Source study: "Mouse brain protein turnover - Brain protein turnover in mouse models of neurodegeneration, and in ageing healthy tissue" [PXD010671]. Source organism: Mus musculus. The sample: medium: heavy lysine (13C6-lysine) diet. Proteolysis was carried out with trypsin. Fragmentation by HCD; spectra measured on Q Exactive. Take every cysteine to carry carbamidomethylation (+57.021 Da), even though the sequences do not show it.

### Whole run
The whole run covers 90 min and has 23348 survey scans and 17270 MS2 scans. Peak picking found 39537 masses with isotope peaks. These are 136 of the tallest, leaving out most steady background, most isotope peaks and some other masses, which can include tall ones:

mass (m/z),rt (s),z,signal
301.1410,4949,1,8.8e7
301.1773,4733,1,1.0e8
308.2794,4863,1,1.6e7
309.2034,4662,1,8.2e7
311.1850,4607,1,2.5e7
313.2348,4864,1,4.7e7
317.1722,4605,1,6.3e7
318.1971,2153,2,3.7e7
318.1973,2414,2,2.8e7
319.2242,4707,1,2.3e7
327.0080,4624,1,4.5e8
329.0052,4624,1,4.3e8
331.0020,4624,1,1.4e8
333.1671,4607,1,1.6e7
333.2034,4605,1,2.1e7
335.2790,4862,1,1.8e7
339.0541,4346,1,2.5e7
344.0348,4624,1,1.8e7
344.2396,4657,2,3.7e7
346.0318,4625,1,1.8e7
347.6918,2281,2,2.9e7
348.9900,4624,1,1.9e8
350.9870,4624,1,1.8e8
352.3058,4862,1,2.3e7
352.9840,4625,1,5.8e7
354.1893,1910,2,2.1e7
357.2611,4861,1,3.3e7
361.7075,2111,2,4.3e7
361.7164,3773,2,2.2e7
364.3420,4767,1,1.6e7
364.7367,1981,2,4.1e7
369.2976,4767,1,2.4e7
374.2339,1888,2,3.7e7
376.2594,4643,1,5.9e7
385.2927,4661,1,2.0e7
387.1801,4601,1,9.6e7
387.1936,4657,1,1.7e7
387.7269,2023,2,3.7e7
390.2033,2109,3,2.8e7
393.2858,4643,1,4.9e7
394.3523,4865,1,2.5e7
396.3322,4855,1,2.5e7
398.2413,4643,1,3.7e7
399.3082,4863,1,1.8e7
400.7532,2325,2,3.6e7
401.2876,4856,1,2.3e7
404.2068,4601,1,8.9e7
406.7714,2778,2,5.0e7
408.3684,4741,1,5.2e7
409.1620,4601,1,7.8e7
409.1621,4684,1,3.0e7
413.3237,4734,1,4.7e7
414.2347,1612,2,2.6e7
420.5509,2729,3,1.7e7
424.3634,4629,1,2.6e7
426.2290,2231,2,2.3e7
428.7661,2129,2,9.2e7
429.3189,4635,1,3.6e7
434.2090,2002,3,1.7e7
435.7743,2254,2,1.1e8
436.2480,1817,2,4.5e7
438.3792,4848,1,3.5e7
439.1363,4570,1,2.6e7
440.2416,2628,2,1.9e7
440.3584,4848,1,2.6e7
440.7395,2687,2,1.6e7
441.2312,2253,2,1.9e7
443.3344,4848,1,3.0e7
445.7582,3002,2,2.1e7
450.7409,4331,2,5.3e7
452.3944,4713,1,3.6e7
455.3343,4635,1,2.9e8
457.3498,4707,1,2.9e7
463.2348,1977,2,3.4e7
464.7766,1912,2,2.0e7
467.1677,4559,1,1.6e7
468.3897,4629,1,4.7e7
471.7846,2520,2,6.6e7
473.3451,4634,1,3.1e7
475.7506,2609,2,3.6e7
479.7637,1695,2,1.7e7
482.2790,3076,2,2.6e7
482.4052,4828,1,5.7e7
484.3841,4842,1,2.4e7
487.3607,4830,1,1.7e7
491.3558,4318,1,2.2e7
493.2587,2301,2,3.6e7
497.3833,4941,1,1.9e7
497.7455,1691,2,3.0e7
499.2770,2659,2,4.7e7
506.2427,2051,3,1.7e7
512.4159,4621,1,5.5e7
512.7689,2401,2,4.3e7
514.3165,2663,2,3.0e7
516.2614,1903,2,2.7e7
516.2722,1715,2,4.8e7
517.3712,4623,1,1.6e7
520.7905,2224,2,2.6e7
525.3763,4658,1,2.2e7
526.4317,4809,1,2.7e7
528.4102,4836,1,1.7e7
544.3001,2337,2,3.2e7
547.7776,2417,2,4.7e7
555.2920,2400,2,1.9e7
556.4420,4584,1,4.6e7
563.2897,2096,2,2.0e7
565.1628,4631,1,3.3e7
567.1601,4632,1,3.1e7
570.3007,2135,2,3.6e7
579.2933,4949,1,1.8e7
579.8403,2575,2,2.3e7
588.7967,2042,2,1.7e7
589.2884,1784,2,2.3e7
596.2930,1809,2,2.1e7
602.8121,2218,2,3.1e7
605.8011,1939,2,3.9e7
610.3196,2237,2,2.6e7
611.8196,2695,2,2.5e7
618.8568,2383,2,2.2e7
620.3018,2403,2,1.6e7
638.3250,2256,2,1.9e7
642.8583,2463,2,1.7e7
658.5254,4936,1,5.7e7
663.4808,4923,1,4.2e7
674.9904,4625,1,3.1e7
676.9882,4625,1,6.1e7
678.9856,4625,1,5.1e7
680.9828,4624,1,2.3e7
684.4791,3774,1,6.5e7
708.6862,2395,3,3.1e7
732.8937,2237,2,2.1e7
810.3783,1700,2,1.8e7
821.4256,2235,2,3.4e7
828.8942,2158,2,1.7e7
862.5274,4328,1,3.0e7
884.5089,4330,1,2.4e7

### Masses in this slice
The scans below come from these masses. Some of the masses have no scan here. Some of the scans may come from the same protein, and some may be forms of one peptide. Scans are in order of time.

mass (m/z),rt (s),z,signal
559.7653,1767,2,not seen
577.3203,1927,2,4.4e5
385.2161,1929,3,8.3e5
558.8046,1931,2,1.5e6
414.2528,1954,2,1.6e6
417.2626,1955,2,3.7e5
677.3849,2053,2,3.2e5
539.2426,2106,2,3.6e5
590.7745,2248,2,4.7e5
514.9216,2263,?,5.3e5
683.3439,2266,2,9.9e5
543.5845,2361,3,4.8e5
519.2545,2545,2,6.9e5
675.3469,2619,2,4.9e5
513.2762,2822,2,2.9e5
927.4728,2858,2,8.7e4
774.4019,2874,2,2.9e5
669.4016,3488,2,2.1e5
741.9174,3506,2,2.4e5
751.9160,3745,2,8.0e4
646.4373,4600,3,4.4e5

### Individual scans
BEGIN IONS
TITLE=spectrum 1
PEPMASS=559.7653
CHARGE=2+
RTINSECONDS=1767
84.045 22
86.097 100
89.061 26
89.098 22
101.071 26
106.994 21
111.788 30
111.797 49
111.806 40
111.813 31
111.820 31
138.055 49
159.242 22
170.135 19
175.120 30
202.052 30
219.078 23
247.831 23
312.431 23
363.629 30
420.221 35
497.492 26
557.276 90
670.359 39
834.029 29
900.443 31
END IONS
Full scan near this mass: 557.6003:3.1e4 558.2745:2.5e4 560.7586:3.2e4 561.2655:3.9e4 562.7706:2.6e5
Assignments:
- 84.05: E-18 immonium
- 86.10: L/I immonium
- 175.12: y(1)
- 219.08: b(2)
- 420.22: y(4)
- 557.28: y(5)
- 670.36: y(6)
- 900.44: y(8)
Top hit: AM(+15.99)ETLHASSR
ID confidence: high
Could also be: none in contention

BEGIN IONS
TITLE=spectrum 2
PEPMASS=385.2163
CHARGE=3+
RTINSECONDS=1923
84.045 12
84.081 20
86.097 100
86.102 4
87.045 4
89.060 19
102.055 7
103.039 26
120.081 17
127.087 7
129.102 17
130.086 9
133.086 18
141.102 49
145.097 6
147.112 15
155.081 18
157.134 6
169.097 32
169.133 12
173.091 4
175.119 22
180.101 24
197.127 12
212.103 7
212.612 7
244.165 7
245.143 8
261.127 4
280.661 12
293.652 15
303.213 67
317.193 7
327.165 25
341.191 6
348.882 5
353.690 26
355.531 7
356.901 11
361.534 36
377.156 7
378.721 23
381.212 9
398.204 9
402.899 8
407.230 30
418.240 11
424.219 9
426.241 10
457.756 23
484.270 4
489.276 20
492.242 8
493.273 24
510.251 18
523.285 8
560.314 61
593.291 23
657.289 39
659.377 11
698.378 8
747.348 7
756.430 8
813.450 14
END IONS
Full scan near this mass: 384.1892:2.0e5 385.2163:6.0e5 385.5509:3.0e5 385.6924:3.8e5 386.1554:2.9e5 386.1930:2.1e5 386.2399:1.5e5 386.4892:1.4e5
Assignments:
- 84.08: K-17 immonium
- 141.10: a(2)
- 169.10: b(2)
- 175.12: y(1)
- 245.14: y(4)(2+)
- 280.66: y(5)(2+)
- 303.21: y(2)
- 327.17: int. PATG
- 361.53: y(11)(3+)
- 378.72: y(7)(2+)
- 398.20: b(5)
- 407.23: y(8)(2+)
- 418.24: y(3)
- 424.22: int. PATGP
- 457.76: y(9)(2+)
- 484.27: y(10)-18(2+)
- 489.28: y(4)
- 493.27: y(10)(2+)
- 523.29: int. PATGPV
- 560.31: y(5)
- 659.38: y(6)
- 756.43: y(7)
- 813.45: y(8)
Top hit: APATGPVAADKR
ID confidence: high
Could also be: none in contention

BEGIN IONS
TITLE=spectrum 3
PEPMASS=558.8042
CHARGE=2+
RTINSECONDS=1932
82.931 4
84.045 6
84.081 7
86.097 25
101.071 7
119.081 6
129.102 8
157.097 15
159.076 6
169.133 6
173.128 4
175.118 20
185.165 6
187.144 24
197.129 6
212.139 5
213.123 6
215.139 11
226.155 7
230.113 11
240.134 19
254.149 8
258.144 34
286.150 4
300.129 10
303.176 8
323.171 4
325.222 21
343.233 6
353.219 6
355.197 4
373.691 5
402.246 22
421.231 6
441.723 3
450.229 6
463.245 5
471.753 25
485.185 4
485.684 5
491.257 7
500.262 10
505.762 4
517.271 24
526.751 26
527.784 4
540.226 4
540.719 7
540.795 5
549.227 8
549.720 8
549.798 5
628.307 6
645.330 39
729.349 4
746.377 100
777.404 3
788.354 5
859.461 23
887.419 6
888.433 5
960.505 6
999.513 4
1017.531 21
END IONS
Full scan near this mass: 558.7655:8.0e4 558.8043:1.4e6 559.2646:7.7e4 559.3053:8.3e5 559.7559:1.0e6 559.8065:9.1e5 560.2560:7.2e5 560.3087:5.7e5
Assignments:
- 84.05: Q-17 immonium
- 86.10: L/I immonium
- 101.07: Q immonium
- 129.10: a(2)
- 157.10: b(2)
- 159.08: int. GT
- 175.12: y(1)
- 187.14: int. TL-28
- 197.13: int. TL-18
- 215.14: int. TL
- 230.11: int. TQ
- 240.13: b(3)-18
- 258.14: b(3)
- 286.15: y(2)-17
- 303.18: y(2)
- 323.17: y(5)(2+)
- 353.22: b(4)-18
- 373.69: y(6)(2+)
- 402.25: y(3)
- 421.23: y(7)-18(2+)
- 471.75: y(8)-18(2+)
- 500.26: y(9)-18(2+)
- 517.27: y(4)
- 549.80: p-18(2+)
- 628.31: y(5)-17
- 645.33: y(5)
- 729.35: y(6)-17
- 746.38: y(6)
- 859.46: y(7)
- 960.51: y(8)
- 999.51: y(9)-18
- 1017.53: y(9)
Top hit: VGTLTQDVQR
ID confidence: high
Could also be: none in contention

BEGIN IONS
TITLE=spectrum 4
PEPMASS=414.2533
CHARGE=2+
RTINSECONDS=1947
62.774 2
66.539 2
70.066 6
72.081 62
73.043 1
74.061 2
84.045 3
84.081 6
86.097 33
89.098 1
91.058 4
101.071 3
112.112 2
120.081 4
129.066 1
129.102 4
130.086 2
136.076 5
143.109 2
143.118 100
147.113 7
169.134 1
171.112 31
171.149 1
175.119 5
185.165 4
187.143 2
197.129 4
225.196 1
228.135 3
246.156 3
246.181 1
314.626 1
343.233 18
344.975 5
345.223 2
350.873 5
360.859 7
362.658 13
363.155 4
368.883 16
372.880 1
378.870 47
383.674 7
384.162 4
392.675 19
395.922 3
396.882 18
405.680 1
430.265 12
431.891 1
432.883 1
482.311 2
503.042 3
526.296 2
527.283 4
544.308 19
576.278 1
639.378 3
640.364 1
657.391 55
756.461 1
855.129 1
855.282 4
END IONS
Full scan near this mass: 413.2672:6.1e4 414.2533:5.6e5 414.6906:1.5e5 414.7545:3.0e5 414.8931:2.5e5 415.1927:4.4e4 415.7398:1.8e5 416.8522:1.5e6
Assignments:
- 70.07: P immonium
- 72.08: V immonium
- 84.08: K-17 immonium
- 86.10: L/I immonium
- 129.10: y(1)-18
- 130.09: y(1)-17
- 143.12: a(2)
- 147.11: y(1)
- 169.13: int. PV-28
- 171.11: b(2)
- 197.13: int. PV
- 228.14: int. LN
- 246.18: y(2)
- 343.23: y(3)
- 430.27: y(4)
- 526.30: y(5)-18
- 527.28: y(5)-17
- 544.31: y(5)
- 639.38: y(6)-18
- 640.36: y(6)-17
- 657.39: y(6)
- 756.46: y(7)
Top hit: AVLNSPVK
ID confidence: high
Could also be: none in contention

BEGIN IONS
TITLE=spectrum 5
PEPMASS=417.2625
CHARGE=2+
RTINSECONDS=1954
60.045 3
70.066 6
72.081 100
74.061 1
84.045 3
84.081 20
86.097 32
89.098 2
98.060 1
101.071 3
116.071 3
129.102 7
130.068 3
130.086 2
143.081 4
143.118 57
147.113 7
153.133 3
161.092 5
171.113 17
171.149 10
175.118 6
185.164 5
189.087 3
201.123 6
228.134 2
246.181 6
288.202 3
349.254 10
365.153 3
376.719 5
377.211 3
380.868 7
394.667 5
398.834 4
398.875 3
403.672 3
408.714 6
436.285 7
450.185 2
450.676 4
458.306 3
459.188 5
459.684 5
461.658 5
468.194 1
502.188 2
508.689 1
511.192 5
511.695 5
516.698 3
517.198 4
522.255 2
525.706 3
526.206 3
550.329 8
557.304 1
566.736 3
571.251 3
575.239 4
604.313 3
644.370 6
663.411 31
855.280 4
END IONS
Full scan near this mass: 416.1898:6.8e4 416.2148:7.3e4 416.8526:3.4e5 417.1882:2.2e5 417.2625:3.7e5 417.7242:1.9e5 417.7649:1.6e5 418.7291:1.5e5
Compared with scan 4, the neutral mass is about 6.02 Da heavier. The peaks in common include scan 4's b(2). Moved by the same mass: that scan's y(1) to 153.13, y(3) to 349.25, y(4) to 436.29, y(5) to 550.33, y(6) to 663.41.
Assignments:
- 60.05: S immonium
- 70.07: P immonium
- 72.08: V immonium
- 86.10: L/I immonium
- 143.12: a(2)
- 153.13: y(1)
- 171.11: b(2)
- 228.13: int. LN
- 349.25: y(3)
- 436.29: y(4)
- 550.33: y(5)
- 663.41: y(6)
Top hit: AVLNSPVK(+6.02)
ID confidence: high
Could also be: none in contention

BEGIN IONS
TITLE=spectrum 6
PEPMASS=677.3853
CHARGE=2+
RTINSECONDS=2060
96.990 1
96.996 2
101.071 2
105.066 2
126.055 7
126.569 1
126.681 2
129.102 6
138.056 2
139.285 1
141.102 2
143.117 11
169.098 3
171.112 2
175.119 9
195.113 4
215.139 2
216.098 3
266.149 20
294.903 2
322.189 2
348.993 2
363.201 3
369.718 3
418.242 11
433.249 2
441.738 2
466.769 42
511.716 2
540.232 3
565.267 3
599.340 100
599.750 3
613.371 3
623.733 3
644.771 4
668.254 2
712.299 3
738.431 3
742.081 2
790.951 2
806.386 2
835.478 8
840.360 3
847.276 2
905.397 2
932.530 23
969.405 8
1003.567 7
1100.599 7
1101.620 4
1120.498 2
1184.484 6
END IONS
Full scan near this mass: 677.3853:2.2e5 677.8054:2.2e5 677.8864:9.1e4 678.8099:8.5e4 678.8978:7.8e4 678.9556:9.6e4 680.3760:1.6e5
Assignments:
- 101.07: Q immonium
- 129.10: a(2)
- 141.10: int. PA-28
- 143.12: int. AV-28
- 169.10: int. PA
- 171.11: int. AV
- 175.12: y(1)
- 195.11: int. PP
- 266.15: int. PPA
- 363.20: int. PPAP
- 369.72: y(7)(2+)
- 418.24: y(8)(2+)
- 466.77: y(9)(2+)
- 599.34: y(12)(2+)
- 738.43: y(7)
- 835.48: y(8)
- 932.53: y(9)
- 1003.57: y(10)
Top hit: GVPPAPPPPAAVQR
ID confidence: high
Could also be: none in contention

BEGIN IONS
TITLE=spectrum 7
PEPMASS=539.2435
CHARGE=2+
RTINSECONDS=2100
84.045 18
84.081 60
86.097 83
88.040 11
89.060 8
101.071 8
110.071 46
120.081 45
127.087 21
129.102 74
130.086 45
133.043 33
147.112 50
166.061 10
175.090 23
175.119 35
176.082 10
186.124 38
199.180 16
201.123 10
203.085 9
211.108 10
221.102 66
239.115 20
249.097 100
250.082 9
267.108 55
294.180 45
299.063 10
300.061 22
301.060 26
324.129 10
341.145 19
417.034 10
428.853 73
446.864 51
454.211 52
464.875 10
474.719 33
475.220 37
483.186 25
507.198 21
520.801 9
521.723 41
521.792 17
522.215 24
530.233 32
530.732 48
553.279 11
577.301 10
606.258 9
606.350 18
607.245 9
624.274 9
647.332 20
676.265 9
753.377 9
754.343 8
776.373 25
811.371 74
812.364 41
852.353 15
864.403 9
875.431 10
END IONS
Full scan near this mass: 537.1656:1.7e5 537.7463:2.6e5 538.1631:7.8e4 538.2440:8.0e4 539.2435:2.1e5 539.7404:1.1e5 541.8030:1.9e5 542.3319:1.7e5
Assignments:
- 84.05: E-18 immonium
- 84.08: K-17 immonium
- 110.07: H immonium
- 120.08: F immonium
- 129.10: y(1)-18
- 130.09: y(1)-17
- 133.04: C(cam) immonium
- 147.11: y(1)
- 239.12: a(2)
- 249.10: b(2)-18
- 267.11: b(2)
- 294.18: y(2)
- 324.13: b(3)
- 454.21: y(3)
- 474.72: y(8)(2+)
- 475.22: y(8)(2+) isotope
- 507.20: b(5)-18
- 530.23: p-18(2+)
- 530.73: p-17(2+)
- 553.28: y(4)
- 606.26: b(6)-18
- 607.25: b(6)-17
- 624.27: b(6)
- 811.37: y(7)
Top hit: EHGNSVCFK
ID confidence: high
Could also be: none in contention

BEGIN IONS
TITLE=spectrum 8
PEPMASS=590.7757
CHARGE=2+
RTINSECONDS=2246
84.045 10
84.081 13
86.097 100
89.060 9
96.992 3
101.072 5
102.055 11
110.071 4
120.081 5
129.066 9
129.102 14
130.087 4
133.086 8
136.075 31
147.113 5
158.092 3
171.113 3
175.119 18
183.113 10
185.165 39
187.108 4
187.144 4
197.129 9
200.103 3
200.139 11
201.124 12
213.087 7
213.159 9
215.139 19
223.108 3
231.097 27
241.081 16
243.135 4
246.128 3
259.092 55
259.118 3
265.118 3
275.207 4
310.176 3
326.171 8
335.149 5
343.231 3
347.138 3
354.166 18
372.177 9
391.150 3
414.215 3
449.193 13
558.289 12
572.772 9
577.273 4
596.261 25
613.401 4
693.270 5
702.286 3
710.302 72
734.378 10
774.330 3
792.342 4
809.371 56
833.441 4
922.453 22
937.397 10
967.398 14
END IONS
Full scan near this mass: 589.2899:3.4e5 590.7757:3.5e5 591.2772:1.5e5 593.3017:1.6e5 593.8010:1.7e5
Assignments:
- 84.05: E-18 immonium
- 86.10: L/I immonium
- 102.06: a(1)
- 120.08: F immonium
- 158.09: y(1)-17
- 175.12: y(1)
- 185.17: int. IV-28
- 213.16: int. IV
- 215.14: int. EI-28
- 231.10: a(2)
- 241.08: b(2)-18
- 243.14: int. EI
- 259.09: b(2)
- 335.15: y(2)
- 347.14: y(5)-17(2+)
- 354.17: b(3)-18
- 372.18: b(3)
- 449.19: y(3)
- 596.26: y(4)
- 693.27: y(5)-17
- 710.30: y(5)
- 792.34: y(6)-17
- 809.37: y(6)
- 922.45: y(7)
Top hit: EEIVNFNCR
ID confidence: high
Could also be: none in contention

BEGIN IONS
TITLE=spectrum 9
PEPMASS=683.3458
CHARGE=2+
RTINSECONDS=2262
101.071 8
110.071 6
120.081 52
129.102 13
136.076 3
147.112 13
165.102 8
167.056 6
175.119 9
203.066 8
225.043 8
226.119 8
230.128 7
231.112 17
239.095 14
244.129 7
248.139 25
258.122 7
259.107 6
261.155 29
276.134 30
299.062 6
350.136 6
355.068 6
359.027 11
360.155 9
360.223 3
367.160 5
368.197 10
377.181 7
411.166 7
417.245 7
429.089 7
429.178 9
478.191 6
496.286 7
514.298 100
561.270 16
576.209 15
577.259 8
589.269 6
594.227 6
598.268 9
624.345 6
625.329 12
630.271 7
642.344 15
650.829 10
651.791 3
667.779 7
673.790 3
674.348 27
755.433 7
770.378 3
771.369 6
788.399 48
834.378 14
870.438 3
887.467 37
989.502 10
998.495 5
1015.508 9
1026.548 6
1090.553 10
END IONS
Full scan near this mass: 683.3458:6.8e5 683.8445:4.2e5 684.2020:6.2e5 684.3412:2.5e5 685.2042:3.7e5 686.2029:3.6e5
Assignments:
- 101.07: a(1)
- 120.08: F immonium
- 129.10: y(1)-18
- 147.11: y(1)
- 226.12: int. QP
- 244.13: y(2)-17
- 248.14: a(2)
- 258.12: b(2)-18
- 259.11: b(2)-17
- 261.16: y(2)
- 276.13: b(2)
- 360.16: b(3)-17
- 360.22: y(3)
- 377.18: b(3)
- 417.25: y(4)
- 514.30: y(5)
- 594.23: b(5)-17
- 625.33: y(6)-17
- 755.43: y(7)
- 834.38: b(7)-18
- 989.50: y(9)
- 1090.55: y(10)
Top hit: QFTSM(+15.99)LQPGVNK
ID confidence: high
Could also be: none in contention

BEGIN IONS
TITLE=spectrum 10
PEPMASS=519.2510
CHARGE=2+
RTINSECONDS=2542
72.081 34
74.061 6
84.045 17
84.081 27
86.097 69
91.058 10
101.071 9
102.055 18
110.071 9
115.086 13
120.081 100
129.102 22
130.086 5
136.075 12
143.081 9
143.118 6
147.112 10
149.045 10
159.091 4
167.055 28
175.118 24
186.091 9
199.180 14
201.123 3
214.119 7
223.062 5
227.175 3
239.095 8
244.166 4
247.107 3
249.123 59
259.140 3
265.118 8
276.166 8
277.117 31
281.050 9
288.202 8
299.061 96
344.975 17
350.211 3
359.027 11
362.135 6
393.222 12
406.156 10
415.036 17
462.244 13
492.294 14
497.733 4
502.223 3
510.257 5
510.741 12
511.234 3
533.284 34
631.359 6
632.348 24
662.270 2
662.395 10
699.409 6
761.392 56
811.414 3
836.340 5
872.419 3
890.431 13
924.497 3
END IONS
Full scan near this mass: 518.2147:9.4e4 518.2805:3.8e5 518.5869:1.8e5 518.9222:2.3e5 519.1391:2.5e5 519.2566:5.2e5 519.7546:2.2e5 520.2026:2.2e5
Assignments:
- 72.08: V immonium
- 74.06: T immonium
- 84.05: E-18 immonium
- 102.06: E immonium
- 120.08: F immonium
- 159.09: W immonium
- 175.12: y(1)
- 249.12: a(2)
- 259.14: y(2)-17
- 276.17: y(2)
- 277.12: b(2)
- 406.16: b(3)
- 462.24: y(3)
- 510.74: p-17(2+)
- 533.28: y(4)
- 632.35: y(5)
- 761.39: y(6)
- 872.42: y(7)-18
- 890.43: y(7)
Top hit: FEEVAWTR
ID confidence: fairly high
Could also be: none in contention

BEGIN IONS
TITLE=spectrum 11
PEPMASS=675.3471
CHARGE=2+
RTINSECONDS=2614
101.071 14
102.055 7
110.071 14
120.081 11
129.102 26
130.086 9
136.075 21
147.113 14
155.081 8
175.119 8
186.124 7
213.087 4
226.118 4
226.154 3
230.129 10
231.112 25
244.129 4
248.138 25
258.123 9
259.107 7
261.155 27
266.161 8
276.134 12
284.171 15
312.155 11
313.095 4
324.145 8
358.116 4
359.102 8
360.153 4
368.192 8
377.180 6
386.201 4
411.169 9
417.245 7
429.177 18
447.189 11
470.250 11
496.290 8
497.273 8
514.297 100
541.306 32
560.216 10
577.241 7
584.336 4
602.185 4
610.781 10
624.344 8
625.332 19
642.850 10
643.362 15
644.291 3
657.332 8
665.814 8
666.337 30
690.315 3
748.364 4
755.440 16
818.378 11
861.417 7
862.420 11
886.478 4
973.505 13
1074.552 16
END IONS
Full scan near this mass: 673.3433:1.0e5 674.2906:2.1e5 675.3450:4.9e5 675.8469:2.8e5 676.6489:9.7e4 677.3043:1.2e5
Against scan 9, this peptide measures about 16.00 Da lighter. Recurring here: scan 9's b(2), b(3), y(1), y(2), y(4), y(5) and y(7). Shifted by that mass: that scan's y(9) to 973.51, y(10) to 1074.55.
Assignments:
- 101.07: a(1)
- 120.08: F immonium
- 129.10: y(1)-18
- 130.09: y(1)-17
- 147.11: y(1)
- 155.08: int. PG
- 226.12: int. QP
- 244.13: y(2)-17
- 248.14: a(2)
- 258.12: b(2)-18
- 259.11: b(2)-17
- 261.16: y(2)
- 276.13: b(2)
- 360.15: b(3)-17
- 368.19: int. PGVN
- 377.18: b(3)
- 417.25: y(4)
- 447.19: b(4)-17
- 497.27: y(5)-17
- 514.30: y(5)
- 577.24: b(5)-18
- 625.33: y(6)-17
- 666.34: p-18(2+)
- 755.44: y(7)
- 818.38: b(7)-18
- 886.48: y(8)
- 973.51: y(9)
- 1074.55: y(10)
Top hit: QFTSMLQPGVNK
ID confidence: high
Could also be: none in contention

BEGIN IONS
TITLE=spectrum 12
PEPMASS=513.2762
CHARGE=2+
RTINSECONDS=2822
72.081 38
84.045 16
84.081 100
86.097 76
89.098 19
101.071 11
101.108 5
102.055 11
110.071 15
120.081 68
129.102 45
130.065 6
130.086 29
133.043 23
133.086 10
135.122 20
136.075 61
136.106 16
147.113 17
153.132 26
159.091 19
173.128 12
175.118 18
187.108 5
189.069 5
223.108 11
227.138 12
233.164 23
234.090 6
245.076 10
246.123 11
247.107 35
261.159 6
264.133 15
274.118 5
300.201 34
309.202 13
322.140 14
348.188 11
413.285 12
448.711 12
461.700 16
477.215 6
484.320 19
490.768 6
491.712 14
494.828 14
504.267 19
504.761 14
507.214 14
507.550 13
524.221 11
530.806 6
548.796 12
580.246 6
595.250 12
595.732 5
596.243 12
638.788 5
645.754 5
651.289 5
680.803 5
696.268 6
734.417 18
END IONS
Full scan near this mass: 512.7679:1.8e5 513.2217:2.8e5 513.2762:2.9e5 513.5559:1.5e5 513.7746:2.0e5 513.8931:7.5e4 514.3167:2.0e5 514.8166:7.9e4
Assignments:
- 84.05: Q-17 immonium
- 86.10: L/I immonium
- 101.07: a(1)
- 120.08: F immonium
- 135.12: y(1)-18
- 136.08: Y immonium
- 136.11: y(1)-17
- 153.13: y(1)
- 264.13: a(2)
- 274.12: b(2)-18
- 300.20: y(2)
- 322.14: int. SYA
- 348.19: int. YAL
- 413.29: y(3)
- 484.32: y(4)
- 504.27: p-18(2+)
- 504.76: p-17(2+)
- 595.25: b(5)-18
- 734.42: y(6)
Top hit: QYSYALFK(+6.02)
ID confidence: high
Could also be: none in contention

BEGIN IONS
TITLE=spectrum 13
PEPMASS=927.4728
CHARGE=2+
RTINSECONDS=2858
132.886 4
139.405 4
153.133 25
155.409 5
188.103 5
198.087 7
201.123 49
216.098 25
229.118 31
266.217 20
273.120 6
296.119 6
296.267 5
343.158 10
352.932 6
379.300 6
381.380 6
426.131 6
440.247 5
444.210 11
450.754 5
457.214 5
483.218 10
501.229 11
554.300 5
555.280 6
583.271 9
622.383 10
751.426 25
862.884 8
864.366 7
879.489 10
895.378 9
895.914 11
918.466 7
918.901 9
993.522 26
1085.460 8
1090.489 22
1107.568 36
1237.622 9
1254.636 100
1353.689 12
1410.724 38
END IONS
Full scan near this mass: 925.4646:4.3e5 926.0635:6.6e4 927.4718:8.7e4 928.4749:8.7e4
Assignments:
- 153.13: y(1)
- 188.10: int. NT-28
- 198.09: int. NT-18
- 201.12: a(2)
- 216.10: int. NT
- 229.12: b(2)
- 266.22: y(2)
- 273.12: int. NTG
- 343.16: b(3)
- 379.30: y(3)
- 444.21: b(4)
- 483.22: b(5)-18
- 501.23: b(5)
- 583.27: b(6)-17
- 622.38: y(5)
- 751.43: y(6)
- 879.49: y(7)
- 918.47: p-18(2+)
- 993.52: y(8)
- 1107.57: y(9)
- 1237.62: y(10)-17
- 1254.64: y(10)
- 1353.69: y(11)
- 1410.72: y(12)
Top hit: DLNTGVFNNQENEILK(+6.02)
ID confidence: high
Could also be: none in contention

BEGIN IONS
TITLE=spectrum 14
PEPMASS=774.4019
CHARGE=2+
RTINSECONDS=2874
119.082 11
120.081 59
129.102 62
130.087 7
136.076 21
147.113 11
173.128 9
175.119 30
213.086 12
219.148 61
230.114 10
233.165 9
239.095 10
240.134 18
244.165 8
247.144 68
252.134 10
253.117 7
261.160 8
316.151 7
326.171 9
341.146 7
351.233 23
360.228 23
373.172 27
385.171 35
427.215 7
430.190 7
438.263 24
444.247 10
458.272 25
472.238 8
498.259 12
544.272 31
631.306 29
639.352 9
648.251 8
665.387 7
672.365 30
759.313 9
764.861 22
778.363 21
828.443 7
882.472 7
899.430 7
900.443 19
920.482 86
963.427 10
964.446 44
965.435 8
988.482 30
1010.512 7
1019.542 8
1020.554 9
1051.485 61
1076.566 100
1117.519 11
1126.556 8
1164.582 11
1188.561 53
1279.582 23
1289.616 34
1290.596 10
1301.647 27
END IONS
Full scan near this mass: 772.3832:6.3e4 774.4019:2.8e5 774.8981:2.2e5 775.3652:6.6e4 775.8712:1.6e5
Assignments:
- 120.08: F immonium
- 175.12: y(1)
- 316.15: b(3)
- 373.17: b(4)
- 427.22: int. PTVE
- 444.25: a(5)
- 472.24: b(5)
- 498.26: int. PTVEA
- 672.37: y(6)
- 920.48: y(8)
- 1019.54: y(9)
- 1020.55: y(9) isotope
- 1076.57: y(10)
Top hit: SDLGVGVFTPTVEAR
ID confidence: fairly high
Could also be: none in contention

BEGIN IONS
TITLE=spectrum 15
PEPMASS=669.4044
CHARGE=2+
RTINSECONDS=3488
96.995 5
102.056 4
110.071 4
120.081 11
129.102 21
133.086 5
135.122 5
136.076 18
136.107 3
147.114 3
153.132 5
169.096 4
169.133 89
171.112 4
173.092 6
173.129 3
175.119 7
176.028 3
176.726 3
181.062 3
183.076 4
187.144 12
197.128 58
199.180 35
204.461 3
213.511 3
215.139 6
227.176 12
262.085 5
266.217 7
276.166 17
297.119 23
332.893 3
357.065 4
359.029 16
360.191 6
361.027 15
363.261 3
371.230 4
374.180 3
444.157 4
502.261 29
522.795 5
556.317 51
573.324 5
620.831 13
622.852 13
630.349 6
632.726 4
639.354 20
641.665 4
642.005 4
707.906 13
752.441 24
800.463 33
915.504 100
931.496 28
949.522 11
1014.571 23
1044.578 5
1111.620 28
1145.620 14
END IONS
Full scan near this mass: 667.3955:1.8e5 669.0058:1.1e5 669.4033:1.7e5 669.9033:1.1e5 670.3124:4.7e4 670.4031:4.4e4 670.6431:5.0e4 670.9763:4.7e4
Assignments:
- 135.12: y(1)-18
- 136.08: Y immonium
- 136.11: y(1)-17
- 153.13: y(1)
- 199.18: a(2)
- 227.18: b(2)
- 266.22: y(2)
- 360.19: int. PVY
- 556.32: y(9)(2+)
- 639.35: y(5)
- 752.44: y(6)
- 915.50: y(7)
- 1014.57: y(8)
- 1111.62: y(9)
Top hit: LLPVYLNCVLK(+6.02)
ID confidence: high
Could also be: none in contention

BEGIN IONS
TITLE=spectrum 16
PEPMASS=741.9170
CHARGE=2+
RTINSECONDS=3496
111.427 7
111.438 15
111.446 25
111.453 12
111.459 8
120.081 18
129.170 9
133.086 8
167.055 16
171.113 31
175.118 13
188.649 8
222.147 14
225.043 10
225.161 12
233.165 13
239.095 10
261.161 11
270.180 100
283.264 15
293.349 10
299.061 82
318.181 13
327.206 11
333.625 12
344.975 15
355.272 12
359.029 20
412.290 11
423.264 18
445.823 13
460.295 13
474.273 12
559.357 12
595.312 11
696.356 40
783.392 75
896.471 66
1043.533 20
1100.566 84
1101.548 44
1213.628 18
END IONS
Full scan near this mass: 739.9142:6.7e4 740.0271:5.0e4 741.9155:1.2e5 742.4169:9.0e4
Assignments:
- 120.08: F immonium
- 171.11: b(2)
- 233.17: int. FL-28
- 261.16: int. FL
- 270.18: b(3)
- 318.18: int. LGF
- 423.26: y(4)
- 595.31: y(6)
- 696.36: y(7)
- 783.39: y(8)
- 896.47: y(9)
- 1043.53: y(10)
- 1100.57: y(11)
- 1213.63: y(12)
Top hit: LGVLGFLSTGDQAAK(+6.02)
ID confidence: high
Could also be: none in contention

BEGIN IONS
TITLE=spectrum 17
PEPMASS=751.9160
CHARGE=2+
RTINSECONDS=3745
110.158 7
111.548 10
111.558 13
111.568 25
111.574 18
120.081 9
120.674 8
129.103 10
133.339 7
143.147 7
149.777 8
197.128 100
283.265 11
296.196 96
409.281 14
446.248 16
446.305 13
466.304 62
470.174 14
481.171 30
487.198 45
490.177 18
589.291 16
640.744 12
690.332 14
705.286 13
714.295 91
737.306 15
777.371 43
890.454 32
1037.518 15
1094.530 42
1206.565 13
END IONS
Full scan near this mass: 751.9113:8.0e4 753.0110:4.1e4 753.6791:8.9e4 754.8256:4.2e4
Assignments:
- 120.08: F immonium
- 129.10: y(1)-18
- 197.13: b(2)
- 296.20: b(3)
- 409.28: b(4)
- 466.30: b(5)
- 589.29: y(6)
- 690.33: y(7)
- 777.37: y(8)
- 890.45: y(9)
- 1037.52: y(10)
- 1094.53: y(11)
Top hit: (+26.02)-LGVLGFLSTGDQAAK
ID confidence: fairly high
Could also be: none in contention

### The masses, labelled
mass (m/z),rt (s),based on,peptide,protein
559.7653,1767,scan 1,AM(+15.99)ETLHASSR,Gabbr2
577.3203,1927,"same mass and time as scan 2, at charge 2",APATGPVAADKR,Hcn1
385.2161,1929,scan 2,APATGPVAADKR,Hcn1
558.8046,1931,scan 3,VGTLTQDVQR,Gabbr2
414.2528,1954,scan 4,AVLNSPVK,Sec24c
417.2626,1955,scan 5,AVLNSPVK(+6.02),Sec24c
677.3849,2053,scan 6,GVPPAPPPPAAVQR,Hcn1
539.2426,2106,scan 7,EHGNSVCFK,Hcn1
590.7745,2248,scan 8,EEIVNFNCR,Hcn1 (or a close relative)
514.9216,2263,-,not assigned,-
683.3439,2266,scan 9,QFTSM(+15.99)LQPGVNK,Hcn1
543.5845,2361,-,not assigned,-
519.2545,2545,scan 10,FEEVAWTR,Nlgn1
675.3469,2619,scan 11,QFTSMLQPGVNK,Hcn1
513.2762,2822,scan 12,QYSYALFK(+6.02),Hcn1 (or a close relative)
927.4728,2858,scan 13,DLNTGVFNNQENEILK(+6.02),Hcn1
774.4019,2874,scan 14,SDLGVGVFTPTVEAR,Ptprf
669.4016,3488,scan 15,LLPVYLNCVLK(+6.02),Sec24c
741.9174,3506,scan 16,LGVLGFLSTGDQAAK(+6.02),Nlgn1 (or a close relative)
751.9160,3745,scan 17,(+26.02)-LGVLGFLSTGDQAAK,Nlgn1 (or a close relative)
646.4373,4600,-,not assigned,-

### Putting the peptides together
- Scans 1 and 3: 2 peptides of Gamma-aminobutyric acid type B receptor subunit 2 (Gabbr2, Q80T41). These scans cover residues 197-206 and 371-380 of its 940 residues.
- Scans 2, 6, 7, 8, 9, 11, 12 and 13: 7 peptides of Potassium/sodium hyperpolarization-activated cyclic nucleotide-gated channel 1 (Hcn1, O88704). These scans cover residues 25-36, 49-57, 86-97, 333-340, 448-456, 597-612 and 876-889 of its 910 residues. 2 of the peptides could also come from a close relative.
- Scans 4, 5 and 15: 2 peptides of SEC24 homolog C, COPII coat complex component (Sec24c, G3X972). These scans cover residues 860-867 and 905-915 of its 1096 residues.
- Scans 10, 16 and 17: 2 peptides of Neuroligin-1 (Nlgn1, Q99K10). These scans cover residues 232-246 and 590-597 of its 843 residues. 1 of the peptides could also come from a close relative.